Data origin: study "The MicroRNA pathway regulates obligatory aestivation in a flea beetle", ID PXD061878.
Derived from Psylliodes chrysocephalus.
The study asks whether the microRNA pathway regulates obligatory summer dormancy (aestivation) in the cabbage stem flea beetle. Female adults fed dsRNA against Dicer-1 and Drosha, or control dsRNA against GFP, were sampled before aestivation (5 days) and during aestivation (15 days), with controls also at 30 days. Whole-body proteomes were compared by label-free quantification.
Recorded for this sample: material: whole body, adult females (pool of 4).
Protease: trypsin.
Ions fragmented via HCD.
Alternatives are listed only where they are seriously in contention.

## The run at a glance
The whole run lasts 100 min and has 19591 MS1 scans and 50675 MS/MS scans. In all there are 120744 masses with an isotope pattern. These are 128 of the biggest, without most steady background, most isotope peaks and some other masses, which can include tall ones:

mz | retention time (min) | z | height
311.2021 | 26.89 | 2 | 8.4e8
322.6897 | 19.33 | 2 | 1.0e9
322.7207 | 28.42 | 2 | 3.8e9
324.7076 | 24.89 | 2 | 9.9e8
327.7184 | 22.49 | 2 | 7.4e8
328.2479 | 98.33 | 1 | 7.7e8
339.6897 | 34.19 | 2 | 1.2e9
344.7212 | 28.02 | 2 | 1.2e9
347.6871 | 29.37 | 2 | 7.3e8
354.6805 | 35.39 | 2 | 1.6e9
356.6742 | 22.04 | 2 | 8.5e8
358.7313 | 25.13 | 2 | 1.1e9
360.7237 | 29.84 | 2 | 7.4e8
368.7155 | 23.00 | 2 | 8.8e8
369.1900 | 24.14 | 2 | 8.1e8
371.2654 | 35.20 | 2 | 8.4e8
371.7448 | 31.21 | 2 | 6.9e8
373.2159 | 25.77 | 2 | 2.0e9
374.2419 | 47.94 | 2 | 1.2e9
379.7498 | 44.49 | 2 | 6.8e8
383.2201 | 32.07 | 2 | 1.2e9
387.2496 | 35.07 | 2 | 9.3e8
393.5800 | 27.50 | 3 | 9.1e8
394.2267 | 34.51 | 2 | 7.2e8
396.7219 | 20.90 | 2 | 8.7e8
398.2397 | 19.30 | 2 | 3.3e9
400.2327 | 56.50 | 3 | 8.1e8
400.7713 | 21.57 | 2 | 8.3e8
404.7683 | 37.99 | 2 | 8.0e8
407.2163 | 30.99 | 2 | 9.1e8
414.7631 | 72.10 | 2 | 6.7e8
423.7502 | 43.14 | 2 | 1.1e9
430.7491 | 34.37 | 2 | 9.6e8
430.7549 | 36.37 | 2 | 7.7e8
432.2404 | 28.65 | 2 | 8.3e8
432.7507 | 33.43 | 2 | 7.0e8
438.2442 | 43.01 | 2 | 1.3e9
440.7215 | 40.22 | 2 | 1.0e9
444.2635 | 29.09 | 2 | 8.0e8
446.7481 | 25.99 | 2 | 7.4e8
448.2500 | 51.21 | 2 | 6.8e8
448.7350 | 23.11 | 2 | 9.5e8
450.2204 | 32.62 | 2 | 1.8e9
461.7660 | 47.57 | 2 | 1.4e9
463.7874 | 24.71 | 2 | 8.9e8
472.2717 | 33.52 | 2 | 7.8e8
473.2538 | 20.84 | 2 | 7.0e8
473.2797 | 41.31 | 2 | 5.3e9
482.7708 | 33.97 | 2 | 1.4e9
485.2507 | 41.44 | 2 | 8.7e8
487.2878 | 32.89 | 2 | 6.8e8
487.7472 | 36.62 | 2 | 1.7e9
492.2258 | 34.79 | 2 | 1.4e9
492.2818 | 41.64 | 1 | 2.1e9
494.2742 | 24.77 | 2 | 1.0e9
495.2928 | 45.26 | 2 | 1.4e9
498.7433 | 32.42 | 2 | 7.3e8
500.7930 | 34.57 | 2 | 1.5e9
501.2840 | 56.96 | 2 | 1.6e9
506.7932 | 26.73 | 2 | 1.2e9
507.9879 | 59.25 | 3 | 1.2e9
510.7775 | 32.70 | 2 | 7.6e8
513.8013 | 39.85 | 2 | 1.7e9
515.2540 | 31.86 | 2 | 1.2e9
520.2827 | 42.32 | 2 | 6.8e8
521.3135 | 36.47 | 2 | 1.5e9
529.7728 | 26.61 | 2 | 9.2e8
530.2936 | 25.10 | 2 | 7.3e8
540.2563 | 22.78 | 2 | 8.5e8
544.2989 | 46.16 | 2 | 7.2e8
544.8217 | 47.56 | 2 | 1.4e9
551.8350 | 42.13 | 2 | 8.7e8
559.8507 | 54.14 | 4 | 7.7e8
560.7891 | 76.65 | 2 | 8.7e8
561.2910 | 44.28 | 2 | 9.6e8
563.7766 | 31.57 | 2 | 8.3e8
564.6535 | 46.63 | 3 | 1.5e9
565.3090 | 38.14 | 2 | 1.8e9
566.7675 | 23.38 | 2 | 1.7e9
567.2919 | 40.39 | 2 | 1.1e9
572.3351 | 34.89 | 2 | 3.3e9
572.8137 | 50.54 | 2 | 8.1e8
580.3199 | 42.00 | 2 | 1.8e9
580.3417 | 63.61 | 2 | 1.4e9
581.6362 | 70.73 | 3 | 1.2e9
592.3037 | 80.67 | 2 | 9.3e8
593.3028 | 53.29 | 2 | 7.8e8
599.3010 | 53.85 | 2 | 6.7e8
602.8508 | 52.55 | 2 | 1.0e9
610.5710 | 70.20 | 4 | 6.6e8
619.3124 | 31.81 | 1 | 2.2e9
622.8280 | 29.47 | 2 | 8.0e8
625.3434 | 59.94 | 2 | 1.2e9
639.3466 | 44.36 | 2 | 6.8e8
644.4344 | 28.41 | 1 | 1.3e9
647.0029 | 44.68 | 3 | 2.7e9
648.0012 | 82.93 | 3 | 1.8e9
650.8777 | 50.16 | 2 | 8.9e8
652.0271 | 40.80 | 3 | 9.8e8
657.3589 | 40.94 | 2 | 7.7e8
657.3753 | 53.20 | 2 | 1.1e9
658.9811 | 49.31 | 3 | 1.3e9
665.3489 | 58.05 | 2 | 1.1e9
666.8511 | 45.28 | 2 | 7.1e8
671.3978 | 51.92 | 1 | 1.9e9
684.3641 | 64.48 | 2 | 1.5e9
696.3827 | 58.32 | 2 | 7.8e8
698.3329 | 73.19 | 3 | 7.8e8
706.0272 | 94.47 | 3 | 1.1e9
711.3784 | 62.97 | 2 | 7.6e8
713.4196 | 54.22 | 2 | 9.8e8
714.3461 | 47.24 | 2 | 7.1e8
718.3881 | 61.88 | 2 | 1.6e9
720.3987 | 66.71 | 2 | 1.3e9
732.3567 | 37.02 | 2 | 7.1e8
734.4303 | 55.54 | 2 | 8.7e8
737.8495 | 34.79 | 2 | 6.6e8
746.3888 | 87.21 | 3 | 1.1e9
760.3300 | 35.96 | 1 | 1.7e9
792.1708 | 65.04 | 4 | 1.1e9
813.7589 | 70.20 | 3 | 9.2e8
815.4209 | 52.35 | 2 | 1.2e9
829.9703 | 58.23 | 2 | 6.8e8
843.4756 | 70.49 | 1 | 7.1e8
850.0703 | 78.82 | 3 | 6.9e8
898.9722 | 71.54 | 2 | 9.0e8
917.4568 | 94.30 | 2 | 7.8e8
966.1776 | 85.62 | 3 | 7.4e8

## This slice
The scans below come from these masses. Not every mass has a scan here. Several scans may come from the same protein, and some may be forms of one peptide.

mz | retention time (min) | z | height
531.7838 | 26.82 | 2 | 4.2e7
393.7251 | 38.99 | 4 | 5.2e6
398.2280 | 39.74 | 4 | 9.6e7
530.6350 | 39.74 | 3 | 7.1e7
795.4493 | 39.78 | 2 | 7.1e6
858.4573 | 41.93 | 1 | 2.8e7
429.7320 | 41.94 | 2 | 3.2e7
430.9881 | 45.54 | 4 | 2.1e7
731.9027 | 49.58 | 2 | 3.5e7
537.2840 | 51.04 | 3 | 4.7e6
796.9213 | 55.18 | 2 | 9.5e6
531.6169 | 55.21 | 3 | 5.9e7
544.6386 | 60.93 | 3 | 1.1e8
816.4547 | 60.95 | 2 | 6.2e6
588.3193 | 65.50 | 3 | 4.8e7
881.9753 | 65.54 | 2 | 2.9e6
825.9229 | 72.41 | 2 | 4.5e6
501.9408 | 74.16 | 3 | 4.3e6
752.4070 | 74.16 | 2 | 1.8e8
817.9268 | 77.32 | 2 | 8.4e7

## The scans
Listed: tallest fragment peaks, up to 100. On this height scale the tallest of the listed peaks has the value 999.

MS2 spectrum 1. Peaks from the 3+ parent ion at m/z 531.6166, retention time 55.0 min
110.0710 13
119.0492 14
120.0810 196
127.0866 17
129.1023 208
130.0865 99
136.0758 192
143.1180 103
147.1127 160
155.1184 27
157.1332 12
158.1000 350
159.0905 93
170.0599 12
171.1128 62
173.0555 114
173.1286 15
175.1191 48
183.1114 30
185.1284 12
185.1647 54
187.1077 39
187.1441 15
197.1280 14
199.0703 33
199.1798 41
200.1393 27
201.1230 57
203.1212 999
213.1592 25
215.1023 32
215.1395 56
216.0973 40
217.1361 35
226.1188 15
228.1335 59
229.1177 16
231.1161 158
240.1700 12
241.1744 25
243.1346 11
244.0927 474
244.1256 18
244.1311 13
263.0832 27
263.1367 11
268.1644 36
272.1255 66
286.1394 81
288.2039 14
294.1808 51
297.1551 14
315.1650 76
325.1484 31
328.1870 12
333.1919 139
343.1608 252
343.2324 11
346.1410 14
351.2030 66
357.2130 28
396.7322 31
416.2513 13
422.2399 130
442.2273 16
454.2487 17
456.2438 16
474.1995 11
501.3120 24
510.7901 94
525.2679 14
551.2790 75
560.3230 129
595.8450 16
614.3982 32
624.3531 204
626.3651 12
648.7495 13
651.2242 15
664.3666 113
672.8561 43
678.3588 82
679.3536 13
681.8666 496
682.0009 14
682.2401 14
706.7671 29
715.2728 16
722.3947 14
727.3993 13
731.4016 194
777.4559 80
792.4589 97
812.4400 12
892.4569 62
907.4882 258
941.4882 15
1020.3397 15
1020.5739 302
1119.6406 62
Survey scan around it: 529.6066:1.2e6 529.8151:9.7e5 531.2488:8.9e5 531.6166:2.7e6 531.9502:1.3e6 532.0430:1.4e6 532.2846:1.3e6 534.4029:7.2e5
Top candidate: MVDGAVLDKLEAGFK
Probability: 99%
Protein: arginine kinase (PSYICH_LOCUS4145, A0A9P0CNS8)
Matched peaks: 203.1212: a2, 681.8666: y13^2, 244.0927: int(DGA), 1020.5739: y9, 907.4882: y8, 343.1608: int(VDGA), 129.1023: y1-18, 624.3531: y12^2, 120.0810: F immonium, 731.4016: y14^2, 147.1127: y1, 231.1161: b2, 333.1919: y3-18, 422.2399: y4, 560.3230: y10^2, 173.0555: int(DG), 664.3666: y6, 143.1180: int(AV-28), 130.0865: y1-17, 792.4589: y7, 510.7901: y9^2, 551.2790: y5, 351.2030: y3, 272.1255: int(VDG), 1119.6406: y10, 171.1128: int(AV), 228.1335: int(GAV), 201.1230: int(LD-28), 215.1395: int(LE-28), 185.1647: int(VL-28), 294.1808: y2, 672.8561: y13-18^2, 187.1077: int(VD-28), 215.1023: int(VD), 396.7322: y7^2, 357.2130: int(LDK), 213.1592: int(VL), 454.2487: y8^2, 595.8450: y11^2, 229.1177: int(LD), 346.1410: b3, 722.3947: y14-18^2, 244.1311: int(DK), 328.1870: int(VLD), 243.1346: int(LE), 474.1995: b5

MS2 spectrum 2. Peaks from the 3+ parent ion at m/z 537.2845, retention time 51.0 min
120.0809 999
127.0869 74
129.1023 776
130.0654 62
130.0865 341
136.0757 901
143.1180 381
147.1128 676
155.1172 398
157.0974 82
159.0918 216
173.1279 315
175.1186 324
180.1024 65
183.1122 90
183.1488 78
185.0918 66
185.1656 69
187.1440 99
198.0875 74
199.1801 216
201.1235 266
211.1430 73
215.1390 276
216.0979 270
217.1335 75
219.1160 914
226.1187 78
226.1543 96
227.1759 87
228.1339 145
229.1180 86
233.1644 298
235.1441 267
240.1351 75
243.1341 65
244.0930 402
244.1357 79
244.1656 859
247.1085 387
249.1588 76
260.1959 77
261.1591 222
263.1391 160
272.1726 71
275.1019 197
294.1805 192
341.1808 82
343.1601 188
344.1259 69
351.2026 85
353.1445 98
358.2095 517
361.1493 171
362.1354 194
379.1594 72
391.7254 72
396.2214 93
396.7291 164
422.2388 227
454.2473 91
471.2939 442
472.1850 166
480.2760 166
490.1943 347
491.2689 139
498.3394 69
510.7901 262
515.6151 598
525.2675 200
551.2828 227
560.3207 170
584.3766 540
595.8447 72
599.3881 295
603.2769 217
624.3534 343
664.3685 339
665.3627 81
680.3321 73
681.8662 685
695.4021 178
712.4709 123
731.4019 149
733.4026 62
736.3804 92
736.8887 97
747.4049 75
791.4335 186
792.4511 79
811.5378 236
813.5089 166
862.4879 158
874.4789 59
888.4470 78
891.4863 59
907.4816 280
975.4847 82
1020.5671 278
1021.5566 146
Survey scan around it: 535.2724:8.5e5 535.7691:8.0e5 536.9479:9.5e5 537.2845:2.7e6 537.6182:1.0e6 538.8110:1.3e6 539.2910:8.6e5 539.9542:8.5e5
Top candidate: M(+15.99)VDGAVLDKLEAGFK via the M+1 peak
Probability: 99%
Protein: arginine kinase (PSYICH_LOCUS4145, A0A9P0CNS8)
Matched peaks: 120.0809: F immonium, 219.1160: a2, 129.1023: y1-18, 681.8662: y13^2, 147.1128: y1, 515.6151: prec-64^3, 244.0930: int(DGA), 247.1085: b2, 490.1943: b5, 624.3534: y12^2, 130.0865: y1-17, 664.3685: y6, 907.4816: y8, 1020.5671: y9, 510.7901: y9^2, 551.2828: y5, 422.2388: y4, 525.2675: b6-64, 362.1354: b3, 294.1805: y2, 343.1601: int(VDGA), 560.3207: y10^2, 472.1850: b5-18, 396.7291: y7^2, 731.4019: y14^2, 228.1339: int(GAV), 454.2473: y8^2, 183.1122: b2-64, 351.2026: y3, 792.4511: y7, 595.8447: y11^2, 344.1259: b3-18

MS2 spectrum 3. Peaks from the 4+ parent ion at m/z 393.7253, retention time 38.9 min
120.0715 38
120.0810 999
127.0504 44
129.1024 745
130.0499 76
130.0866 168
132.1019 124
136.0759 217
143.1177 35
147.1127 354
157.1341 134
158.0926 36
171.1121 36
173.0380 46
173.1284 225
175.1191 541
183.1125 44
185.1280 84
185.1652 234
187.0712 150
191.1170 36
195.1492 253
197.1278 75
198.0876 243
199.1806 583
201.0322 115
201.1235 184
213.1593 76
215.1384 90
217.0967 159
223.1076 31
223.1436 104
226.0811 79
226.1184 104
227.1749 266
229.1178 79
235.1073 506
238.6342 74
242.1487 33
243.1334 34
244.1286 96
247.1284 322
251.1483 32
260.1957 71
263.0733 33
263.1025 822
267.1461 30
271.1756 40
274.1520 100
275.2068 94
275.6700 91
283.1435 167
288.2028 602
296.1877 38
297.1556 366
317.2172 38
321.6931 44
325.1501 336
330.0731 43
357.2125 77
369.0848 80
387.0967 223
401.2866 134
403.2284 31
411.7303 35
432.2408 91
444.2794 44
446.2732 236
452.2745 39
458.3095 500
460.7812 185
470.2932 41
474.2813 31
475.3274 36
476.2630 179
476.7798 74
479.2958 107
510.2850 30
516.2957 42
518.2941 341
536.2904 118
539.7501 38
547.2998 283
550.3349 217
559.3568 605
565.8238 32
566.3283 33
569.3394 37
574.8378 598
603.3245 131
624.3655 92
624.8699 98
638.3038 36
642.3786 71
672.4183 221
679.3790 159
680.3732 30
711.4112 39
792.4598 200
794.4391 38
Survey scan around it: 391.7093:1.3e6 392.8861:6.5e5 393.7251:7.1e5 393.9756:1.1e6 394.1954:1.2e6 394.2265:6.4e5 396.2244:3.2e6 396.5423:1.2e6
Top candidate: VD(-18.01)GAVLDKLEAGFKK
Probability: 85%
Competing matches: other (confidence 15%)
Protein: arginine kinase (PSYICH_LOCUS4145, A0A9P0CNS8)
Matched peaks: 120.0810: F immonium, 129.1024: y1-18, 574.8378: y10^2, 297.1556: a4, 147.1127: y1, 518.2941: y9^2, 325.1501: b4, 547.2998: b11^2, 550.3349: y5, 792.4598: y7, 460.7812: y8^2, 130.0866: y1-17, 679.3790: y6, 479.2958: y4, 226.1184: a3, 624.8699: y11^2 M+1, 275.2068: y2, 624.3655: y11^2, 275.6700: y5^2, 226.0811: int(D(-18.01)GA), 357.2125: int(LDK), 470.2932: int(LDKL), 452.2745: y8-17^2, 566.3283: y10-17^2, 565.8238: y10-18^2

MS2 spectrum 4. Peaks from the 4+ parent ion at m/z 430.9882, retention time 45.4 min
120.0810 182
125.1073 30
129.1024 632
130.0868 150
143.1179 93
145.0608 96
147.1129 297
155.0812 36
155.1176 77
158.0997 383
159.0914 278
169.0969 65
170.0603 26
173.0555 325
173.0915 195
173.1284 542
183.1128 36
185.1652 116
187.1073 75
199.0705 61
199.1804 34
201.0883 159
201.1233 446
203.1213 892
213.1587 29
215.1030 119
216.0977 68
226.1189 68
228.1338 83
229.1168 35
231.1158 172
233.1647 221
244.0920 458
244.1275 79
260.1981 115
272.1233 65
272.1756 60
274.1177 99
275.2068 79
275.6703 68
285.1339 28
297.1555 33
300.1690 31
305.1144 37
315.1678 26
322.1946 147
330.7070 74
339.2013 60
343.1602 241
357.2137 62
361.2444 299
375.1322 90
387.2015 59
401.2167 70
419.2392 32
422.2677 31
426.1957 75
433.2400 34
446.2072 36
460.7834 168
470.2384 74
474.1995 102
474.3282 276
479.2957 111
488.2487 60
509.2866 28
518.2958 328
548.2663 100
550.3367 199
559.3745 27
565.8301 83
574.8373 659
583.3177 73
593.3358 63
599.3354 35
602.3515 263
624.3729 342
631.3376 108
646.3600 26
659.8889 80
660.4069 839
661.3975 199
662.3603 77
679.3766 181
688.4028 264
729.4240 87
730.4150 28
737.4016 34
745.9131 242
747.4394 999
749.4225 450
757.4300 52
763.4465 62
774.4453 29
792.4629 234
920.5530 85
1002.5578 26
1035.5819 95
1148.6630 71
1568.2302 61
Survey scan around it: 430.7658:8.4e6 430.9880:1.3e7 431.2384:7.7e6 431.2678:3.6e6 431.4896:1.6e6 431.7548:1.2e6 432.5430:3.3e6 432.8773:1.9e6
Against scan 1, the neutral mass is about 128.10 Da heavier. Recurring here: that scan's b2, b5 and y1. Shifted by that mass: scan 1's y3 to 479.2957 (y4 here), y4 to 550.3367 (y5 here), y5 to 679.3766 (y6 here), y6 to 792.4629 (y7 here), y7 to 920.5530 (y8 here).
Top candidate: MVDGAVLDKLEAGFKK
Probability: 99%
Protein: arginine kinase (PSYICH_LOCUS4145, A0A9P0CNS8)
Matched peaks: 203.1213: a2, 574.8373: y10^2, 129.1024: y1-18, 244.0920: int(DGA), 624.3729: y11^2, 518.2958: y9^2, 147.1129: y1, 688.4028: y13^2, 745.9131: y14^2, 343.1602: int(VDGA), 792.4629: y7, 550.3367: y5, 120.0810: F immonium, 679.3766: y6, 231.1158: b2, 460.7834: y8^2, 130.0868: y1-17, 479.2957: y4, 474.1995: b5, 1035.5819: y9, 920.5530: y8, 228.1338: int(GAV), 565.8301: y10-18^2, 659.8889: y12^2, 275.2068: y2, 662.3603: y6-17, 1148.6630: y10, 275.6703: y5^2, 272.1233: int(VDG), 357.2137: int(LDK), 446.2072: a5, 737.4016: y14-17^2, 774.4453: y7-18, 509.2866: y9-18^2

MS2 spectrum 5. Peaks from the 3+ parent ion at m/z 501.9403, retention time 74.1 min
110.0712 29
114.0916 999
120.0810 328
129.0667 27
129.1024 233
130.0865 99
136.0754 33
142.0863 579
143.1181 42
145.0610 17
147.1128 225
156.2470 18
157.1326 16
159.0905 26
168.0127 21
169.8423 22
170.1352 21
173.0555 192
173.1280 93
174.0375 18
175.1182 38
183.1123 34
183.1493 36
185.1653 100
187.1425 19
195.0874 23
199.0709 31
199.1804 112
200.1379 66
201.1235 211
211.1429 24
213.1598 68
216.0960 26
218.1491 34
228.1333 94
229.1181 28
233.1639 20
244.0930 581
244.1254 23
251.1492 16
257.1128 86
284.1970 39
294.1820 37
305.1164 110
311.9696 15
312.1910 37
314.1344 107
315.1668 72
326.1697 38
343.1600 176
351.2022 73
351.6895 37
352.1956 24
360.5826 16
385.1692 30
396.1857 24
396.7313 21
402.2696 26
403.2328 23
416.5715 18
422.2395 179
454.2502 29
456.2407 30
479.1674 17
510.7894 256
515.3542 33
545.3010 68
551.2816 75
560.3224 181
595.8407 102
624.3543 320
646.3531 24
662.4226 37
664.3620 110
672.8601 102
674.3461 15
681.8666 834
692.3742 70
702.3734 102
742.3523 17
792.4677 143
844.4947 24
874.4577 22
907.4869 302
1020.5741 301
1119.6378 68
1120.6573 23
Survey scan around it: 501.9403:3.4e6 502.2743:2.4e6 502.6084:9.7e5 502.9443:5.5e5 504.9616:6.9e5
Relative to scan 1, this peptide measures about 89.03 Da lighter. The peaks in common include that scan's y8^2, y9, y9^2, y10, y10^2, y11^2, y12^2 and y13^2. Shifted by that mass: that scan's b2 to 142.0863 (b1 here), b3 to 257.1128 (b2 here), b5 to 385.1692 (b4 here).
Top candidate: (+42.01)-VDGAVLDKLEAGFK
Probability: 99%
Protein: arginine kinase (PSYICH_LOCUS4145, A0A9P0CNS8)
Matched peaks: 114.0916: a1, 681.8666: y13^2, 244.0930: int(DGA), 142.0863: b1, 120.0810: F immonium, 624.3543: y12^2, 907.4869: y8, 1020.5741: y9, 510.7894: y9^2, 129.1024: y1-18, 147.1128: y1, 173.0555: int(DG), 560.3224: y10^2, 422.2395: y4, 343.1600: int(DGAV), 792.4677: y7, 664.3620: y6, 314.1344: b3, 595.8407: y11^2, 672.8601: y13-18^2, 185.1653: int(VL-28), 130.0865: y1-17, 228.1333: int(GAV), 257.1128: b2, 551.2816: y5, 351.2022: y3, 1119.6378: y10, 213.1598: int(VL), 284.1970: int(AVL), 294.1820: y2, 385.1692: b4, 454.2502: y8^2, 229.1181: a2, 129.0667: int(GA), 646.3531: y6-18, 396.7313: y7^2, 416.5715: y12^3, 145.0610: int(DG-28)

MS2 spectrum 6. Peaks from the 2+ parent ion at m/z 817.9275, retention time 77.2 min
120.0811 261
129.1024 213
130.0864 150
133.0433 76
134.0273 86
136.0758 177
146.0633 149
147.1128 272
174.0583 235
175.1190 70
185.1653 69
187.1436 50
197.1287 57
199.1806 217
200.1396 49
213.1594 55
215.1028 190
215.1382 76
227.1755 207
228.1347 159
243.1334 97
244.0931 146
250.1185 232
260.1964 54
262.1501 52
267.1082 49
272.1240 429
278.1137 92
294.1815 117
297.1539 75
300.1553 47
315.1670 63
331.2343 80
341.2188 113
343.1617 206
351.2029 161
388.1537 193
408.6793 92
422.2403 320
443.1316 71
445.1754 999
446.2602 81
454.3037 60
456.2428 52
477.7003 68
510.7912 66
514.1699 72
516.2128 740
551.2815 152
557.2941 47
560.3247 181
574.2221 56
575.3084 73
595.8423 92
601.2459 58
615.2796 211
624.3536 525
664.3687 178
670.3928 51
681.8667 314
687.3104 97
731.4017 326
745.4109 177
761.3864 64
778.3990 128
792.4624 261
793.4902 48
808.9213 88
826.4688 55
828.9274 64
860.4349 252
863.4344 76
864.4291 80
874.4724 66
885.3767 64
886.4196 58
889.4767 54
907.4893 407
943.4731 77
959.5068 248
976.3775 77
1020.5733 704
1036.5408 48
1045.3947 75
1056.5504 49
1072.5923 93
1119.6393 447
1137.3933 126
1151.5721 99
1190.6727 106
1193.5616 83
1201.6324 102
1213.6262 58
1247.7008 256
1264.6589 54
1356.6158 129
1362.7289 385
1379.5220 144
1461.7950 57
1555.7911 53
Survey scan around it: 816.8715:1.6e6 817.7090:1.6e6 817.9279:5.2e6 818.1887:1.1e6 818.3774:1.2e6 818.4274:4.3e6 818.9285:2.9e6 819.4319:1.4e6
Against scan 1, the neutral mass is about 42.01 Da heavier. Recurring here: scan 1's y9, y9^2, y10, y10^2, y11^2, y12^2, y13^2 and y14^2. Moved by the same mass: that scan's b3 to 388.1537, b5 to 516.2128.
Top candidate: (+42.01)-MVDGAVLDKLEAGFK
Probability: 99%
Protein: arginine kinase (PSYICH_LOCUS4145, A0A9P0CNS8)
Matched peaks: 445.1754: b4, 516.2128: b5, 1020.5733: y9, 624.3536: y12^2, 1119.6393: y10, 272.1240: int(VDG), 907.4893: y8, 1362.7289: y13, 731.4017: y14^2, 422.2403: y4, 681.8667: y13^2, 147.1128: y1, 120.0811: F immonium, 792.4624: y7, 1247.7008: y12, 174.0583: b1, 129.1024: y1-18, 615.2796: b6, 343.1617: int(VDGA), 388.1537: b3, 215.1028: int(VD), 560.3247: y10^2, 664.3687: y6, 351.2029: y3, 228.1347: int(GAV), 551.2815: y5, 130.0864: y1-17, 146.0633: a1, 244.0931: int(DGA), 294.1815: y2, 341.2188: int(GAVL), 1190.6727: y11, 243.1334: int(LE), 595.8423: y11^2, 808.9213: prec-18^2, 215.1382: int(LE-28), 185.1653: int(VL-28), 510.7912: y9^2, 1461.7950: y14, 213.1594: int(VL), 889.4767: y8-18

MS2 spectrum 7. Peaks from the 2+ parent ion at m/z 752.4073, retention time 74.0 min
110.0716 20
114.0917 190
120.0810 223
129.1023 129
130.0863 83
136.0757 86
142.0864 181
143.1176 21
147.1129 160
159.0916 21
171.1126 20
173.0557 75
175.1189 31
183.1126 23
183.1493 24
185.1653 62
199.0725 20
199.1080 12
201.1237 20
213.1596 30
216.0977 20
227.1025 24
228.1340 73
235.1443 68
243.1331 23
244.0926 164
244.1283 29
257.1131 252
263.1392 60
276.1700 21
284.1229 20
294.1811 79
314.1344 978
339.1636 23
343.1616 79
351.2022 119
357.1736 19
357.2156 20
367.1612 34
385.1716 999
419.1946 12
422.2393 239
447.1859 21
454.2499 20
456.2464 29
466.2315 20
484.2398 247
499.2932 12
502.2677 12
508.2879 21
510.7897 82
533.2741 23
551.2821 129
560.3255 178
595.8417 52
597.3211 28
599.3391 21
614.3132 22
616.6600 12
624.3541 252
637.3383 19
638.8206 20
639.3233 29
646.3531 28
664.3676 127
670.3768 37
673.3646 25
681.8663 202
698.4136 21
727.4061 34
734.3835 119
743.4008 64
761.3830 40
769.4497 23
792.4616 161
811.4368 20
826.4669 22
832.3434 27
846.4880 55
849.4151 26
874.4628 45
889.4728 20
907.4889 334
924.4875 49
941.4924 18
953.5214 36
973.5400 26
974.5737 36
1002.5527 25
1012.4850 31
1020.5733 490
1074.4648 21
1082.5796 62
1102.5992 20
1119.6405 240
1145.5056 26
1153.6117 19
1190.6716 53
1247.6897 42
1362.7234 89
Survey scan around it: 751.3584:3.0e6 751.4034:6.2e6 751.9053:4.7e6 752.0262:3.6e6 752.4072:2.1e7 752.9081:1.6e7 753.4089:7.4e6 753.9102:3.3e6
The same neutral mass as scan 5, at another charge and at about the same time. Shared peaks include that scan's y8^2, y9, y9^2, y10, y10^2, y11^2, y12^2 and y13^2.
Top candidate: (+42.01)-VDGAVLDKLEAGFK
Probability: 99%
Protein: arginine kinase (PSYICH_LOCUS4145, A0A9P0CNS8)
Matched peaks: 385.1716: b4, 314.1344: b3, 1020.5733: y9, 907.4889: y8, 624.3541: y12^2, 257.1131: b2, 484.2398: b5, 1119.6405: y10, 422.2393: y4, 120.0810: F immonium, 681.8663: y13^2, 114.0917: a1, 142.0864: b1, 560.3255: y10^2, 244.0926: int(DGA), 792.4616: y7, 147.1129: y1, 551.2821: y5, 129.1023: y1-18, 664.3676: y6, 351.2022: y3, 1362.7234: y13, 130.0863: y1-17, 510.7897: y9^2, 294.1811: y2, 343.1616: int(DGAV), 173.0557: int(DG), 228.1340: int(GAV), 743.4008: prec-18^2, 1082.5796: b10, 185.1653: int(VL-28), 1190.6716: y11, 595.8417: y11^2, 1247.6897: y12, 953.5214: b9, 367.1612: b4-18, 213.1596: int(VL), 456.2464: a5, 244.1283: int(DK), 646.3531: y6-18, 597.3211: b6, 1002.5527: y9-18, 243.1331: int(LE), 533.2741: y5-18, 276.1700: y2-18, 143.1176: int(AV-28), 466.2315: b5-18, 357.2156: int(LDK), 454.2499: y8^2, 171.1126: int(AV), 889.4728: y8-18, 1153.6117: b11

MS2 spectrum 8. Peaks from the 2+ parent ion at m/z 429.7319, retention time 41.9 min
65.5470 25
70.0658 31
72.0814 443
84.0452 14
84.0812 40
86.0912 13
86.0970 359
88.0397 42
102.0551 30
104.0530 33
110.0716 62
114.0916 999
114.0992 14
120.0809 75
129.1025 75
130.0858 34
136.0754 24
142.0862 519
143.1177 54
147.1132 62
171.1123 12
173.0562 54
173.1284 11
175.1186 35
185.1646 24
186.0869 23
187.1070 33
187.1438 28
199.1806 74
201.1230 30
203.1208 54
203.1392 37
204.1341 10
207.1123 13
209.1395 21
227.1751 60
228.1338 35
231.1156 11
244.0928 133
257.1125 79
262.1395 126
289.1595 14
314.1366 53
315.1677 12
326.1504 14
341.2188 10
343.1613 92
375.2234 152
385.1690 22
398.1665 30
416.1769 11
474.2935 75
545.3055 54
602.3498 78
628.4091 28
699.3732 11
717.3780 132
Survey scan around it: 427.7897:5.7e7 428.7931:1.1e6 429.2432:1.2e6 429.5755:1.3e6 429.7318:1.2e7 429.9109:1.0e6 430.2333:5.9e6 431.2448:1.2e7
Against scan 5, the neutral mass is about 645.35 Da lighter. Recurring here: that scan's b1, b2, b3, b4 and y1. Moved by the same mass: that scan's y8 to 262.1395 (y2 here), y9 to 375.2234 (y3 here), y10 to 474.2935 (y4 here).
Top candidate: (+42.01)-VDGAVLDK
Probability: 99%
Protein: arginine kinase (PSYICH_LOCUS4145, A0A9P0CNS8)
Matched peaks: 114.0916: a1, 142.0862: b1, 72.0814: V immonium, 86.0970: L/I immonium, 375.2234: y3, 244.0928: int(DGA), 717.3780: y7, 262.1395: y2, 343.1613: int(DGAV), 257.1125: b2, 602.3498: y6, 474.2935: y4, 129.1025: y1-18, 147.1132: y1, 143.1177: int(AV-28), 173.0562: int(DG), 314.1366: b3, 88.0397: D immonium, 84.0812: K-17 immonium, 228.1338: int(GAV), 130.0858: y1-17, 385.1690: b4, 171.1123: int(AV), 699.3732: y7-18, 341.2188: int(GAVL)

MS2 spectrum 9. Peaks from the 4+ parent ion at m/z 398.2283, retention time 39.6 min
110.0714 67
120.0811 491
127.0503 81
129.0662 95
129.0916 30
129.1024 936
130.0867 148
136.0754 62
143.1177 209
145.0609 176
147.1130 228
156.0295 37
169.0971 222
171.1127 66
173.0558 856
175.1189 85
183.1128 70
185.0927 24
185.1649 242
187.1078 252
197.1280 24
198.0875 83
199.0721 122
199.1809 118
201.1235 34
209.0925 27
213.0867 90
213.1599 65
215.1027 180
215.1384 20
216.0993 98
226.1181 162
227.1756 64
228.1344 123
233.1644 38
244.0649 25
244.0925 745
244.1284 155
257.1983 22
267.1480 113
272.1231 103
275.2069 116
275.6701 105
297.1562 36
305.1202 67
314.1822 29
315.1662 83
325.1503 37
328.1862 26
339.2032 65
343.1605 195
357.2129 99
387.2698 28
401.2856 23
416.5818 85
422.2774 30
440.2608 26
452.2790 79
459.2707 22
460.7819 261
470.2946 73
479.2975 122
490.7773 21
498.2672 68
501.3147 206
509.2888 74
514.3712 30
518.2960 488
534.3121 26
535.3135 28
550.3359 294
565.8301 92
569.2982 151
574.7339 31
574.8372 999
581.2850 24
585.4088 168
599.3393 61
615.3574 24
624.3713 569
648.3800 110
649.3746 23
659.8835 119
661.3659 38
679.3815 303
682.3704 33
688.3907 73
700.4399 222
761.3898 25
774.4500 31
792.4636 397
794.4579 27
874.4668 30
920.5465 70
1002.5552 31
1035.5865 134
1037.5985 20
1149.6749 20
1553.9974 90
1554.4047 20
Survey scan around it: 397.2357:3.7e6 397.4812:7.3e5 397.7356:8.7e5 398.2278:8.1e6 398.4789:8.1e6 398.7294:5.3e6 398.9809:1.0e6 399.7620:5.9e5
Relative to scan 3, this peptide measures about 18.01 Da heavier. Recurring here: scan 3's y5, y5^2, y6, y7, y8^2, y9^2, y10^2 and y11^2. Shifted by that mass: that scan's b4 to 343.1605.
Top candidate: VDGAVLDKLEAGFKK
Probability: 99%
Protein: arginine kinase (PSYICH_LOCUS4145, A0A9P0CNS8)
Matched peaks: 574.8372: y10^2, 129.1024: y1-18, 173.0558: int(DG), 244.0925: int(DGA), 624.3713: y11^2, 120.0811: F immonium, 518.2960: y9^2, 792.4636: y7, 679.3815: y6, 550.3359: y5, 460.7819: y8^2, 187.1078: a2, 185.1649: int(VL-28), 147.1130: y1, 143.1177: int(AV-28), 343.1605: b4, 215.1027: b2, 145.0609: int(DG-28), 244.1284: a3, 130.0867: y1-17, 1035.5865: y9, 228.1344: int(GAV), 479.2975: y4, 659.8835: y12^2, 275.2069: y2, 275.6701: y5^2, 272.1231: b3, 357.2129: int(LDK), 129.0662: int(GA), 565.8301: y10-18^2, 416.5818: y11^3, 315.1662: a4, 509.2888: y9-18^2, 470.2946: int(LDKL), 688.3907: y13^2, 920.5465: y8, 171.1127: int(AV), 213.1599: int(VL), 661.3659: y6-18, 325.1503: b4-18, 774.4500: y7-18, 422.2774: y3, 328.1862: int(VLD), 440.2608: y12^3, 615.3574: y11-18^2, 257.1983: y2-18, 459.2707: y13^3

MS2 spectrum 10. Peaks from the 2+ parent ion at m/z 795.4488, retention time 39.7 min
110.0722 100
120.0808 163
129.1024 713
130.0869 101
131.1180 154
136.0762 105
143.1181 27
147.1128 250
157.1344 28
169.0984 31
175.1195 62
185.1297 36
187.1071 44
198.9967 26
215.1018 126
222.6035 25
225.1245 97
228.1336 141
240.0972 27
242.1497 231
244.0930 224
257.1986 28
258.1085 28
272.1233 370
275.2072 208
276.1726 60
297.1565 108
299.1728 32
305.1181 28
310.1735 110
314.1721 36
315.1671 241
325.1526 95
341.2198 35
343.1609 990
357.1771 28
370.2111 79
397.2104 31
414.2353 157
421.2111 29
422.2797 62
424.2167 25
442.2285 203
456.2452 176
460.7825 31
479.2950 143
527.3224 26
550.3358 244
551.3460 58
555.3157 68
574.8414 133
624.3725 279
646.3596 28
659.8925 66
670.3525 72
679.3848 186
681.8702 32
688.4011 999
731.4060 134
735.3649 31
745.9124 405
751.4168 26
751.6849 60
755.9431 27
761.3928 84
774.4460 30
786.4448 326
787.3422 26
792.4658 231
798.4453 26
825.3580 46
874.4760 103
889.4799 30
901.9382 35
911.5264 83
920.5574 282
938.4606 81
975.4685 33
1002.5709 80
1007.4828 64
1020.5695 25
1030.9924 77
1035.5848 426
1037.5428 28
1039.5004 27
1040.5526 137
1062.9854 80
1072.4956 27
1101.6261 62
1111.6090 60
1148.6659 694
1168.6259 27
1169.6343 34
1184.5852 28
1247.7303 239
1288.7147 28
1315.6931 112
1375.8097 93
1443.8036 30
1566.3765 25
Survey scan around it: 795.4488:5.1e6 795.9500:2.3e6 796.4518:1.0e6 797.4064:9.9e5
The same neutral mass as scan 9, in a different charge state and at about the same time. The peaks in common include that scan's y7, y8, y8^2, y9, y10^2, y11^2, y12^2 and y13^2.
Top candidate: VDGAVLDKLEAGFKK
Probability: 99%
Protein: arginine kinase (PSYICH_LOCUS4145, A0A9P0CNS8)
Matched peaks: 688.4011: y13^2, 343.1609: b4, 129.1024: y1-18, 1148.6659: y10, 1035.5848: y9, 745.9124: y14^2, 272.1233: b3, 786.4448: prec-18^2, 920.5574: y8, 624.3725: y11^2, 147.1128: y1, 550.3358: y5, 315.1671: a4, 1247.7303: y11, 792.4658: y7, 244.0930: int(DGA), 275.2072: y2, 442.2285: b5, 679.3848: y6, 120.0808: F immonium, 414.2353: a5, 479.2950: y4, 228.1336: int(GAV), 1040.5526: b10, 574.8414: y10^2, 215.1018: b2, 1315.6931: b13, 130.0869: y1-17, 325.1526: b4-18, 1375.8097: y13, 911.5264: b9, 670.3525: b7, 555.3157: b6, 659.8925: y12^2, 422.2797: y3, 1111.6090: b11, 276.1726: int(FK), 187.1071: a2, 314.1721: int(LEA), 341.2198: int(GAVL), 1169.6343: b12 M+1, 460.7825: y8^2, 1443.8036: b14, 774.4460: y7-18, 258.1085: int(EAG), 257.1986: y2-18, 240.0972: int(EAG-18), 1168.6259: b12, 798.4453: b8, 527.3224: a6, 424.2167: b5-18

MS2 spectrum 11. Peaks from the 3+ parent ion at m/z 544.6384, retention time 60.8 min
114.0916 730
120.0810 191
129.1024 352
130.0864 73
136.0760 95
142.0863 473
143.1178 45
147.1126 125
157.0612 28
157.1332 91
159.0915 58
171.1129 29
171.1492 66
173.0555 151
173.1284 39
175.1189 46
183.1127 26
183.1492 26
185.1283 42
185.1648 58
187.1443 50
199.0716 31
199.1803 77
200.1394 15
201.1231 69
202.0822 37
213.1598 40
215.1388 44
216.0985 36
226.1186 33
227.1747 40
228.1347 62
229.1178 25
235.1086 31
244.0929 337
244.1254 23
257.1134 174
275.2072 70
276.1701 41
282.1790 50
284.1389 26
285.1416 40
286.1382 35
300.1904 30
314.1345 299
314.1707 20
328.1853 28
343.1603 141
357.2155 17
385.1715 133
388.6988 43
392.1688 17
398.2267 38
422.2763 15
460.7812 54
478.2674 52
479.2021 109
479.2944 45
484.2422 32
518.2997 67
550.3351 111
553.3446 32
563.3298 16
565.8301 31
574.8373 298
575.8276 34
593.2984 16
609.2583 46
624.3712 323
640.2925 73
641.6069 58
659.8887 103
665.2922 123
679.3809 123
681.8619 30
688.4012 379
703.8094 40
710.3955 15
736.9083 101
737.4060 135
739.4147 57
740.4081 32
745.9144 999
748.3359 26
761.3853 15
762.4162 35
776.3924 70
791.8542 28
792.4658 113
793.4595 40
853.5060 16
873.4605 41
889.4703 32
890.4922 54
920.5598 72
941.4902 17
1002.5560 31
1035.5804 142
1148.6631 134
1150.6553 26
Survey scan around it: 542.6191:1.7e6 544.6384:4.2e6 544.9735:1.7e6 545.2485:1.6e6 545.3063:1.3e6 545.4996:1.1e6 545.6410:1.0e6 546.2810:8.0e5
Relative to scan 9, this peptide measures about 42.01 Da heavier. The peaks in common include scan 9's y8, y8^2, y9, y9^2, y10^2, y11^2, y12^2 and y13^2. Moved by the same mass: scan 9's b2 to 257.1134, b3 to 314.1345, b4 to 385.1715.
Top candidate: (+42.01)-VDGAVLDKLEAGFKK
Probability: 99%
Protein: arginine kinase (PSYICH_LOCUS4145, A0A9P0CNS8)
Matched peaks: 745.9144: y14^2, 114.0916: a1, 142.0863: b1, 688.4012: y13^2, 129.1024: y1-18, 244.0929: int(DGA), 624.3712: y11^2, 314.1345: b3, 574.8373: y10^2, 120.0810: F immonium, 257.1134: b2, 173.0555: int(DG), 1035.5804: y9, 343.1603: int(DGAV), 737.4060: y14-17^2, 1148.6631: y10, 385.1715: b4, 147.1126: y1, 679.3809: y6, 792.4658: y7, 550.3351: y5, 659.8887: y12^2, 736.9083: y14-18^2, 130.0864: y1-17, 920.5598: y8, 275.2072: y2, 518.2997: y9^2, 228.1347: int(GAV), 185.1648: int(VL-28), 460.7812: y8^2, 479.2944: y4, 143.1178: int(AV-28), 276.1701: int(FK), 213.1598: int(VL), 286.1382: a3, 484.2422: b5, 565.8301: y10-18^2, 171.1129: int(AV), 328.1853: int(VLD), 229.1178: a2, 314.1707: int(LEA), 357.2155: int(LDK), 422.2763: y3

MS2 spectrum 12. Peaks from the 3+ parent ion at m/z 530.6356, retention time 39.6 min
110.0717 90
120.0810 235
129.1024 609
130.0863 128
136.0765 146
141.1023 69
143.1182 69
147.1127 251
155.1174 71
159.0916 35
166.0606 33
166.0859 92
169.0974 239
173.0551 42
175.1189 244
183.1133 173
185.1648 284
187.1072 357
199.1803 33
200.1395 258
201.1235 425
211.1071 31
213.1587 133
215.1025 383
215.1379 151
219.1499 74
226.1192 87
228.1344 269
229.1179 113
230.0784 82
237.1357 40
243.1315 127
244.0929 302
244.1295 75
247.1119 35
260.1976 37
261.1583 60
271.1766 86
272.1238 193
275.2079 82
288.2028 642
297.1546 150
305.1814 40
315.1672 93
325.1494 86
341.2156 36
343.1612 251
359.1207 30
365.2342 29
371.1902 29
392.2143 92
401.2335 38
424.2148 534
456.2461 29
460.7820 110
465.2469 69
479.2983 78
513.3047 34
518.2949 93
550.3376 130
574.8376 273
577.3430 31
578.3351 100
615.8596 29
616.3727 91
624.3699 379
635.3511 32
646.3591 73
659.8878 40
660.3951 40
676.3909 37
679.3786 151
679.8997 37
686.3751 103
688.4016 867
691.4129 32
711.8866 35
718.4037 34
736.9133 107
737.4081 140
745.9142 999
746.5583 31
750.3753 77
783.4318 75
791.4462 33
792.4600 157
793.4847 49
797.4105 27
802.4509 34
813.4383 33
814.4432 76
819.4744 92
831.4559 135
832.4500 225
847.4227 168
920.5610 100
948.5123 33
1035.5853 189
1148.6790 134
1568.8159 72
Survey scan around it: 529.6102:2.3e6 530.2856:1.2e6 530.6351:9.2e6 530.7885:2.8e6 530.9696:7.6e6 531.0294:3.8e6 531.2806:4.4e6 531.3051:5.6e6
Same neutral mass as scan 9, in a different charge state and at about the same time. The peaks in common include that scan's y8, y8^2, y9, y9^2, y10^2, y11^2, y12^2 and y13^2.
Top candidate: VDGAVLDKLEAGFKK
Probability: 99%
Protein: arginine kinase (PSYICH_LOCUS4145, A0A9P0CNS8)
Matched peaks: 745.9142: y14^2, 688.4016: y13^2, 129.1024: y1-18, 424.2148: b5-18, 201.1235: int(LD-28), 215.1025: b2, 624.3699: y11^2, 187.1072: a2, 244.0929: int(DGA), 185.1648: int(VL-28), 574.8376: y10^2, 228.1344: int(GAV), 147.1127: y1, 343.1612: b4, 120.0810: F immonium, 272.1238: b3, 1035.5853: y9, 792.4600: y7, 679.3786: y6, 737.4081: y14-17^2, 213.1587: int(VL), 550.3376: y5, 130.0863: y1-17, 229.1179: int(LD), 460.7820: y8^2, 736.9133: y14-18^2, 920.5610: y8, 315.1672: a4, 518.2949: y9^2, 325.1494: b4-18, 275.2079: y2, 479.2983: y4, 244.1295: a3, 173.0551: int(DG), 660.3951: y12^2 M+1, 659.8878: y12^2, 341.2156: int(GAVL), 615.8596: y11-17^2, 371.1902: int(LEAG)

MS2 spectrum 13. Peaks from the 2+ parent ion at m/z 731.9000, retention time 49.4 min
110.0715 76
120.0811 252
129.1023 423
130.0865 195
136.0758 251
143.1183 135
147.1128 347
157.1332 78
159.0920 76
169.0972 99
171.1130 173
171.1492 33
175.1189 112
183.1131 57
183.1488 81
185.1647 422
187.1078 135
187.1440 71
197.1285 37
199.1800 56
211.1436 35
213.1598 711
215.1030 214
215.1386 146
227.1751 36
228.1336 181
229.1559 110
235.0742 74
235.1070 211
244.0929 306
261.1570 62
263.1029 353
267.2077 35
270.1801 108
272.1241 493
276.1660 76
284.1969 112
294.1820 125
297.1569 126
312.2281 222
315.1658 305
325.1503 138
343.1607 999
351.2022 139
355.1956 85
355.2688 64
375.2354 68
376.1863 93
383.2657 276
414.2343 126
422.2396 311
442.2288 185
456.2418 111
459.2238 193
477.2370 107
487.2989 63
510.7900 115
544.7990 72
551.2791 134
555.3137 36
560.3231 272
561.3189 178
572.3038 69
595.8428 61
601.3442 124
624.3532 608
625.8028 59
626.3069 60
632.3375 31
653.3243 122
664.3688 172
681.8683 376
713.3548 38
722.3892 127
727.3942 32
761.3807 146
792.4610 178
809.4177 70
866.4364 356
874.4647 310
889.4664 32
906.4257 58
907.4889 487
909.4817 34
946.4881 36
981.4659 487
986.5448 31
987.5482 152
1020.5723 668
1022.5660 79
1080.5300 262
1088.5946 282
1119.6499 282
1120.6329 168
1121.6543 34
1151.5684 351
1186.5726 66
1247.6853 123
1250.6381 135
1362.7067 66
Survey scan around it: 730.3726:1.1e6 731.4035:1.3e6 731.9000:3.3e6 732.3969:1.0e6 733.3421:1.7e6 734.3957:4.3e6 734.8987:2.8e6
Top candidate: VDGAVLDKLEAGFK via the M+1 peak
Probability: 99%
Protein: arginine kinase (PSYICH_LOCUS4145, A0A9P0CNS8)
Matched peaks: 343.1607: b4, 213.1598: int(VL), 1020.5723: y9, 624.3532: y12^2, 272.1241: b3, 907.4889: y8, 129.1023: y1-18, 185.1647: int(VL-28), 681.8683: y13^2, 147.1128: y1, 422.2396: y4, 244.0929: int(DGA), 315.1658: a4, 1119.6499: y10, 560.3231: y10^2, 120.0811: F immonium, 215.1030: b2, 130.0865: y1-17, 442.2288: b5, 228.1336: int(GAV), 792.4610: y7, 171.1130: int(AV), 664.3688: y6, 351.2022: y3, 325.1503: b4-18, 143.1183: int(AV-28), 187.1078: a2, 551.2791: y5, 722.3892: prec-18^2, 414.2343: a5, 294.1820: y2, 510.7900: y9^2, 284.1969: int(AVL), 595.8428: y11^2, 555.3137: b6

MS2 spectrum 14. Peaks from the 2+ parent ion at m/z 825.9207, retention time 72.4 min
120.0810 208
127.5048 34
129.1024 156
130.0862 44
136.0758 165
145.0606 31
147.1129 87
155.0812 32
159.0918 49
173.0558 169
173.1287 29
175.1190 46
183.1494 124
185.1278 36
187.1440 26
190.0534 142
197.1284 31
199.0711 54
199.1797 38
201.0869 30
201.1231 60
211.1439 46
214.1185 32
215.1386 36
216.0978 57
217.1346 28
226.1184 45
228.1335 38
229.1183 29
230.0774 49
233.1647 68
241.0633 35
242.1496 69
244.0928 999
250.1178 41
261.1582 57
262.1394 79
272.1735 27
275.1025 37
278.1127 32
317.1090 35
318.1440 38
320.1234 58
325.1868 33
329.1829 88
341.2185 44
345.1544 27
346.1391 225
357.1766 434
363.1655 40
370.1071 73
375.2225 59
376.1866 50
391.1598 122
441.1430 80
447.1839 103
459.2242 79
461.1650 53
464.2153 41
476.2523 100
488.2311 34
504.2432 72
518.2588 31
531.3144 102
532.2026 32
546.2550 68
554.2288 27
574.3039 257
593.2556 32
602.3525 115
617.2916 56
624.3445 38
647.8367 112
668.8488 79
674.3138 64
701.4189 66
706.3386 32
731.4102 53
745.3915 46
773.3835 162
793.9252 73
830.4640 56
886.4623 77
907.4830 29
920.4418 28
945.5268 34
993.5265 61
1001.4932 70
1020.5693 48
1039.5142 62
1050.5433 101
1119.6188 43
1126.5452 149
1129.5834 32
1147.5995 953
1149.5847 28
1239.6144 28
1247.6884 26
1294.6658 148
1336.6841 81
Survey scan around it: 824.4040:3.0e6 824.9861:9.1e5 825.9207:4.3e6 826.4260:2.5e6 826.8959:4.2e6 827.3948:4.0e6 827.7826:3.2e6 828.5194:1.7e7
Compared with scan 6, this peptide measures about 15.99 Da heavier. Recurring here: scan 6's y1, y8, y9, y10, y12, y12^2 and y14^2. Moved by the same mass: scan 6's b4 to 461.1650, b5 to 532.2026.
Top candidate: (+42.01)-M(+15.99)VDGAVLDKLEAGFK
Probability: 55%
Competing matches: other (confidence 45%)
Protein: arginine kinase (PSYICH_LOCUS4145, A0A9P0CNS8), if the peptide is right
Matched peaks: 120.0810: F immonium, 129.1024: y1-18, 190.0534: b1, 147.1129: y1, 731.4102: y14^2, 461.1650: b4, 1020.5693: y9, 130.0862: y1-17, 1119.6188: y10, 624.3445: y12^2, 532.2026: b5, 907.4830: y8, 1247.6884: y12
Further peaks fit a co-eluting peptide: DGGSPISGYIIEAMDK (2+, m/z 826.90): 173.0558: b2, 230.0774: b3, 262.1394: y2, 317.1090: b4, 464.2153: y4, 593.2556: y5, 706.3386: y6, 1239.6144: y11

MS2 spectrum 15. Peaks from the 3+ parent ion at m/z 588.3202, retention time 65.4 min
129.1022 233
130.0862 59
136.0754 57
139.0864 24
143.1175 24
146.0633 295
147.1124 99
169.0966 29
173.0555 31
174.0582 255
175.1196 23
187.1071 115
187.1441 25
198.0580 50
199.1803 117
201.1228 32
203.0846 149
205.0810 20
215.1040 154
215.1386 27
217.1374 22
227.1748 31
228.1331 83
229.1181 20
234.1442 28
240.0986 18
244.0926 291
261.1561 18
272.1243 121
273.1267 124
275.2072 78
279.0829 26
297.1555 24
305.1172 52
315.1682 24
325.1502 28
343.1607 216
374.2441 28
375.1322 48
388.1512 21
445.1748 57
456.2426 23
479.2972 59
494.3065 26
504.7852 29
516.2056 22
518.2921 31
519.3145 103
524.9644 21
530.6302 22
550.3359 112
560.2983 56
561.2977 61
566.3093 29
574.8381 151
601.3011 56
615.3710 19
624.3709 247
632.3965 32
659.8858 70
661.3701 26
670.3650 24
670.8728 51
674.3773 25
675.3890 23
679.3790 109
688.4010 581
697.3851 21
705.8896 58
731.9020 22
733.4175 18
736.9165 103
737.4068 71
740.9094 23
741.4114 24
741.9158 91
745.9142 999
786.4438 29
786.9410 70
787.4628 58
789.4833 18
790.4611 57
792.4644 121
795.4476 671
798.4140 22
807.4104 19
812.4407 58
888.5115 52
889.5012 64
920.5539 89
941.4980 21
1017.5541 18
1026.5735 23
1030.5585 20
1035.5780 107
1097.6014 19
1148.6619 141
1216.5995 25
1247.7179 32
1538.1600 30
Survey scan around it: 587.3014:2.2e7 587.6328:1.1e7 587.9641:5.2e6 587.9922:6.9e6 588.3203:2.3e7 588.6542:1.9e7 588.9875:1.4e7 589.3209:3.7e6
Compared with scan 4, this peptide measures about 42.02 Da heavier. Recurring here: that scan's y9, y9^2, y10, y10^2, y11^2, y12^2, y13^2 and y14^2. Shifted by that mass: that scan's b2 to 273.1267, b5 to 516.2056.
Top candidate: (+42.01)-MVDGAVLDKLEAGFKK
Probability: 99%
Protein: arginine kinase (PSYICH_LOCUS4145, A0A9P0CNS8)
Matched peaks: 745.9142: y14^2, 795.4476: y15^2, 688.4010: y13^2, 146.0633: a1, 244.0926: int(DGA), 174.0582: b1, 624.3709: y11^2, 129.1022: y1-18, 343.1607: int(VDGA), 215.1040: int(VD), 574.8381: y10^2, 1148.6619: y10, 273.1267: b2, 792.4644: y7, 272.1243: int(VDG), 187.1071: int(VD-28), 550.3359: y5, 679.3790: y6, 1035.5780: y9, 736.9165: y14-18^2, 147.1124: y1, 920.5539: y8, 228.1331: int(GAV), 275.2072: y2, 737.4068: y14-17^2, 659.8858: y12^2, 786.9410: y15-17^2, 479.2972: y4, 130.0862: y1-17, 445.1748: b4, 201.1228: int(LD-28), 173.0555: int(DG), 518.2921: y9^2, 786.4438: y15-18^2, 661.3701: y6-18, 516.2056: b5, 530.6302: y15^3, 388.1512: b3, 229.1181: int(LD), 615.3710: y11-18^2

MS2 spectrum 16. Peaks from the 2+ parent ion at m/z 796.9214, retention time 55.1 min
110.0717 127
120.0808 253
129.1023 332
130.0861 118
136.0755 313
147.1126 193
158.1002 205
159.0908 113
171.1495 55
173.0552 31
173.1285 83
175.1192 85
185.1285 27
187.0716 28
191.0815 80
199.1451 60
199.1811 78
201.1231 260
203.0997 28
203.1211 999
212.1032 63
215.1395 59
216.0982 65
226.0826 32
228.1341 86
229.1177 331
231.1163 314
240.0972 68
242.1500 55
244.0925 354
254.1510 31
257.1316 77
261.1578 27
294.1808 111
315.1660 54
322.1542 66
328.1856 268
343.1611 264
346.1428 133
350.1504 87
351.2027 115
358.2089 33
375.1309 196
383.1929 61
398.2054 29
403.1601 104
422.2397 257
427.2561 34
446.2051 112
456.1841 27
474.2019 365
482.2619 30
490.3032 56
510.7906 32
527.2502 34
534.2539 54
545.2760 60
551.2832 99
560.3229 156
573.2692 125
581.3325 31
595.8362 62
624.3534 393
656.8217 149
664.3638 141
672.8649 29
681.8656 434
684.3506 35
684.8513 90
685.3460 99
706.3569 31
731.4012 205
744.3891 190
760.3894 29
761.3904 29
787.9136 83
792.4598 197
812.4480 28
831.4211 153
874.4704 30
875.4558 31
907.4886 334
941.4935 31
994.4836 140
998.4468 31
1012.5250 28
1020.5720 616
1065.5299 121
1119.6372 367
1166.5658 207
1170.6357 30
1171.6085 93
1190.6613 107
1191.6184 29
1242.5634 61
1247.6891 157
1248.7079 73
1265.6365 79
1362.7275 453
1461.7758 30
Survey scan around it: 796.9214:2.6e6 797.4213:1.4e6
The same neutral mass as scan 1, at another charge and at about the same time. The peaks in common include that scan's y9, y9^2, y10, y10^2, y11^2, y12^2, y13^2 and y14^2.
Top candidate: MVDGAVLDKLEAGFK
Probability: 99%
Protein: arginine kinase (PSYICH_LOCUS4145, A0A9P0CNS8)
Matched peaks: 203.1211: a2, 1020.5720: y9, 1362.7275: y13, 681.8656: y13^2, 624.3534: y12^2, 1119.6372: y10, 474.2019: b5, 244.0925: int(DGA), 907.4886: y8, 129.1023: y1-18, 229.1177: int(LD), 231.1163: b2, 328.1856: int(VLD), 343.1611: int(VDGA), 201.1231: int(LD-28), 422.2397: y4, 120.0808: F immonium, 731.4012: y14^2, 792.4598: y7, 147.1126: y1, 1247.6891: y12, 560.3229: y10^2, 664.3638: y6, 346.1428: b3, 573.2692: b6, 130.0861: y1-17, 351.2027: y3, 446.2051: a5, 294.1808: y2, 403.1601: b4, 551.2832: y5, 1171.6085: b11, 228.1341: int(GAV), 787.9136: prec-18^2, 595.8362: y11^2, 545.2760: a6, 534.2539: y5-17, 510.7906: y9^2, 173.0552: int(DG), 672.8649: y13-18^2

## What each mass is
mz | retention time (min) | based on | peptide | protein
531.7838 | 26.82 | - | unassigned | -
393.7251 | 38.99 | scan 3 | VD(-18.01)GAVLDKLEAGFKK | arginine kinase (A0A9P0CNS8)
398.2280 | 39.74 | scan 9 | VDGAVLDKLEAGFKK | arginine kinase (A0A9P0CNS8)
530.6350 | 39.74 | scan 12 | VDGAVLDKLEAGFKK | arginine kinase (A0A9P0CNS8)
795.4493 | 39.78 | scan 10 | VDGAVLDKLEAGFKK | arginine kinase (A0A9P0CNS8)
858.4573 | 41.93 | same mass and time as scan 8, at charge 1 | (+42.01)-VDGAVLDK | arginine kinase (A0A9P0CNS8)
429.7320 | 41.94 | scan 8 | (+42.01)-VDGAVLDK | arginine kinase (A0A9P0CNS8)
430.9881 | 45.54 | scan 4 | MVDGAVLDKLEAGFKK | arginine kinase (A0A9P0CNS8)
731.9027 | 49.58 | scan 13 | VDGAVLDKLEAGFK via the M+1 peak | arginine kinase (A0A9P0CNS8)
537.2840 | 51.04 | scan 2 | M(+15.99)VDGAVLDKLEAGFK via the M+1 peak | arginine kinase (A0A9P0CNS8)
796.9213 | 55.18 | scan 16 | MVDGAVLDKLEAGFK | arginine kinase (A0A9P0CNS8)
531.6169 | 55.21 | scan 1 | MVDGAVLDKLEAGFK | arginine kinase (A0A9P0CNS8)
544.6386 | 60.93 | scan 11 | (+42.01)-VDGAVLDKLEAGFKK | arginine kinase (A0A9P0CNS8)
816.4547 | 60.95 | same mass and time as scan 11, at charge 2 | (+42.01)-VDGAVLDKLEAGFKK | arginine kinase (A0A9P0CNS8)
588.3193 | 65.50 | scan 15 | (+42.01)-MVDGAVLDKLEAGFKK | arginine kinase (A0A9P0CNS8)
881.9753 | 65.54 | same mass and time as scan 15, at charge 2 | (+42.01)-MVDGAVLDKLEAGFKK | arginine kinase (A0A9P0CNS8)
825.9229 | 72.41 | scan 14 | (+42.01)-M(+15.99)VDGAVLDKLEAGFK (uncertain) | arginine kinase (A0A9P0CNS8), if the peptide is right
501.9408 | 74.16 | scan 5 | (+42.01)-VDGAVLDKLEAGFK | arginine kinase (A0A9P0CNS8)
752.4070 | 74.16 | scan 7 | (+42.01)-VDGAVLDKLEAGFK | arginine kinase (A0A9P0CNS8)
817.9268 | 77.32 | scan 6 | (+42.01)-MVDGAVLDKLEAGFK | arginine kinase (A0A9P0CNS8)

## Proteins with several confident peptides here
- Scans 1, 2, 3, 4, 5, 6, 7, 8, 9, 10, 11, 12, 13, 15 and 16: 5 peptides of arginine kinase (PSYICH_LOCUS4145, A0A9P0CNS8). These scans cover residues 1-16 of its 356 residues. Scan 14 may belong here too.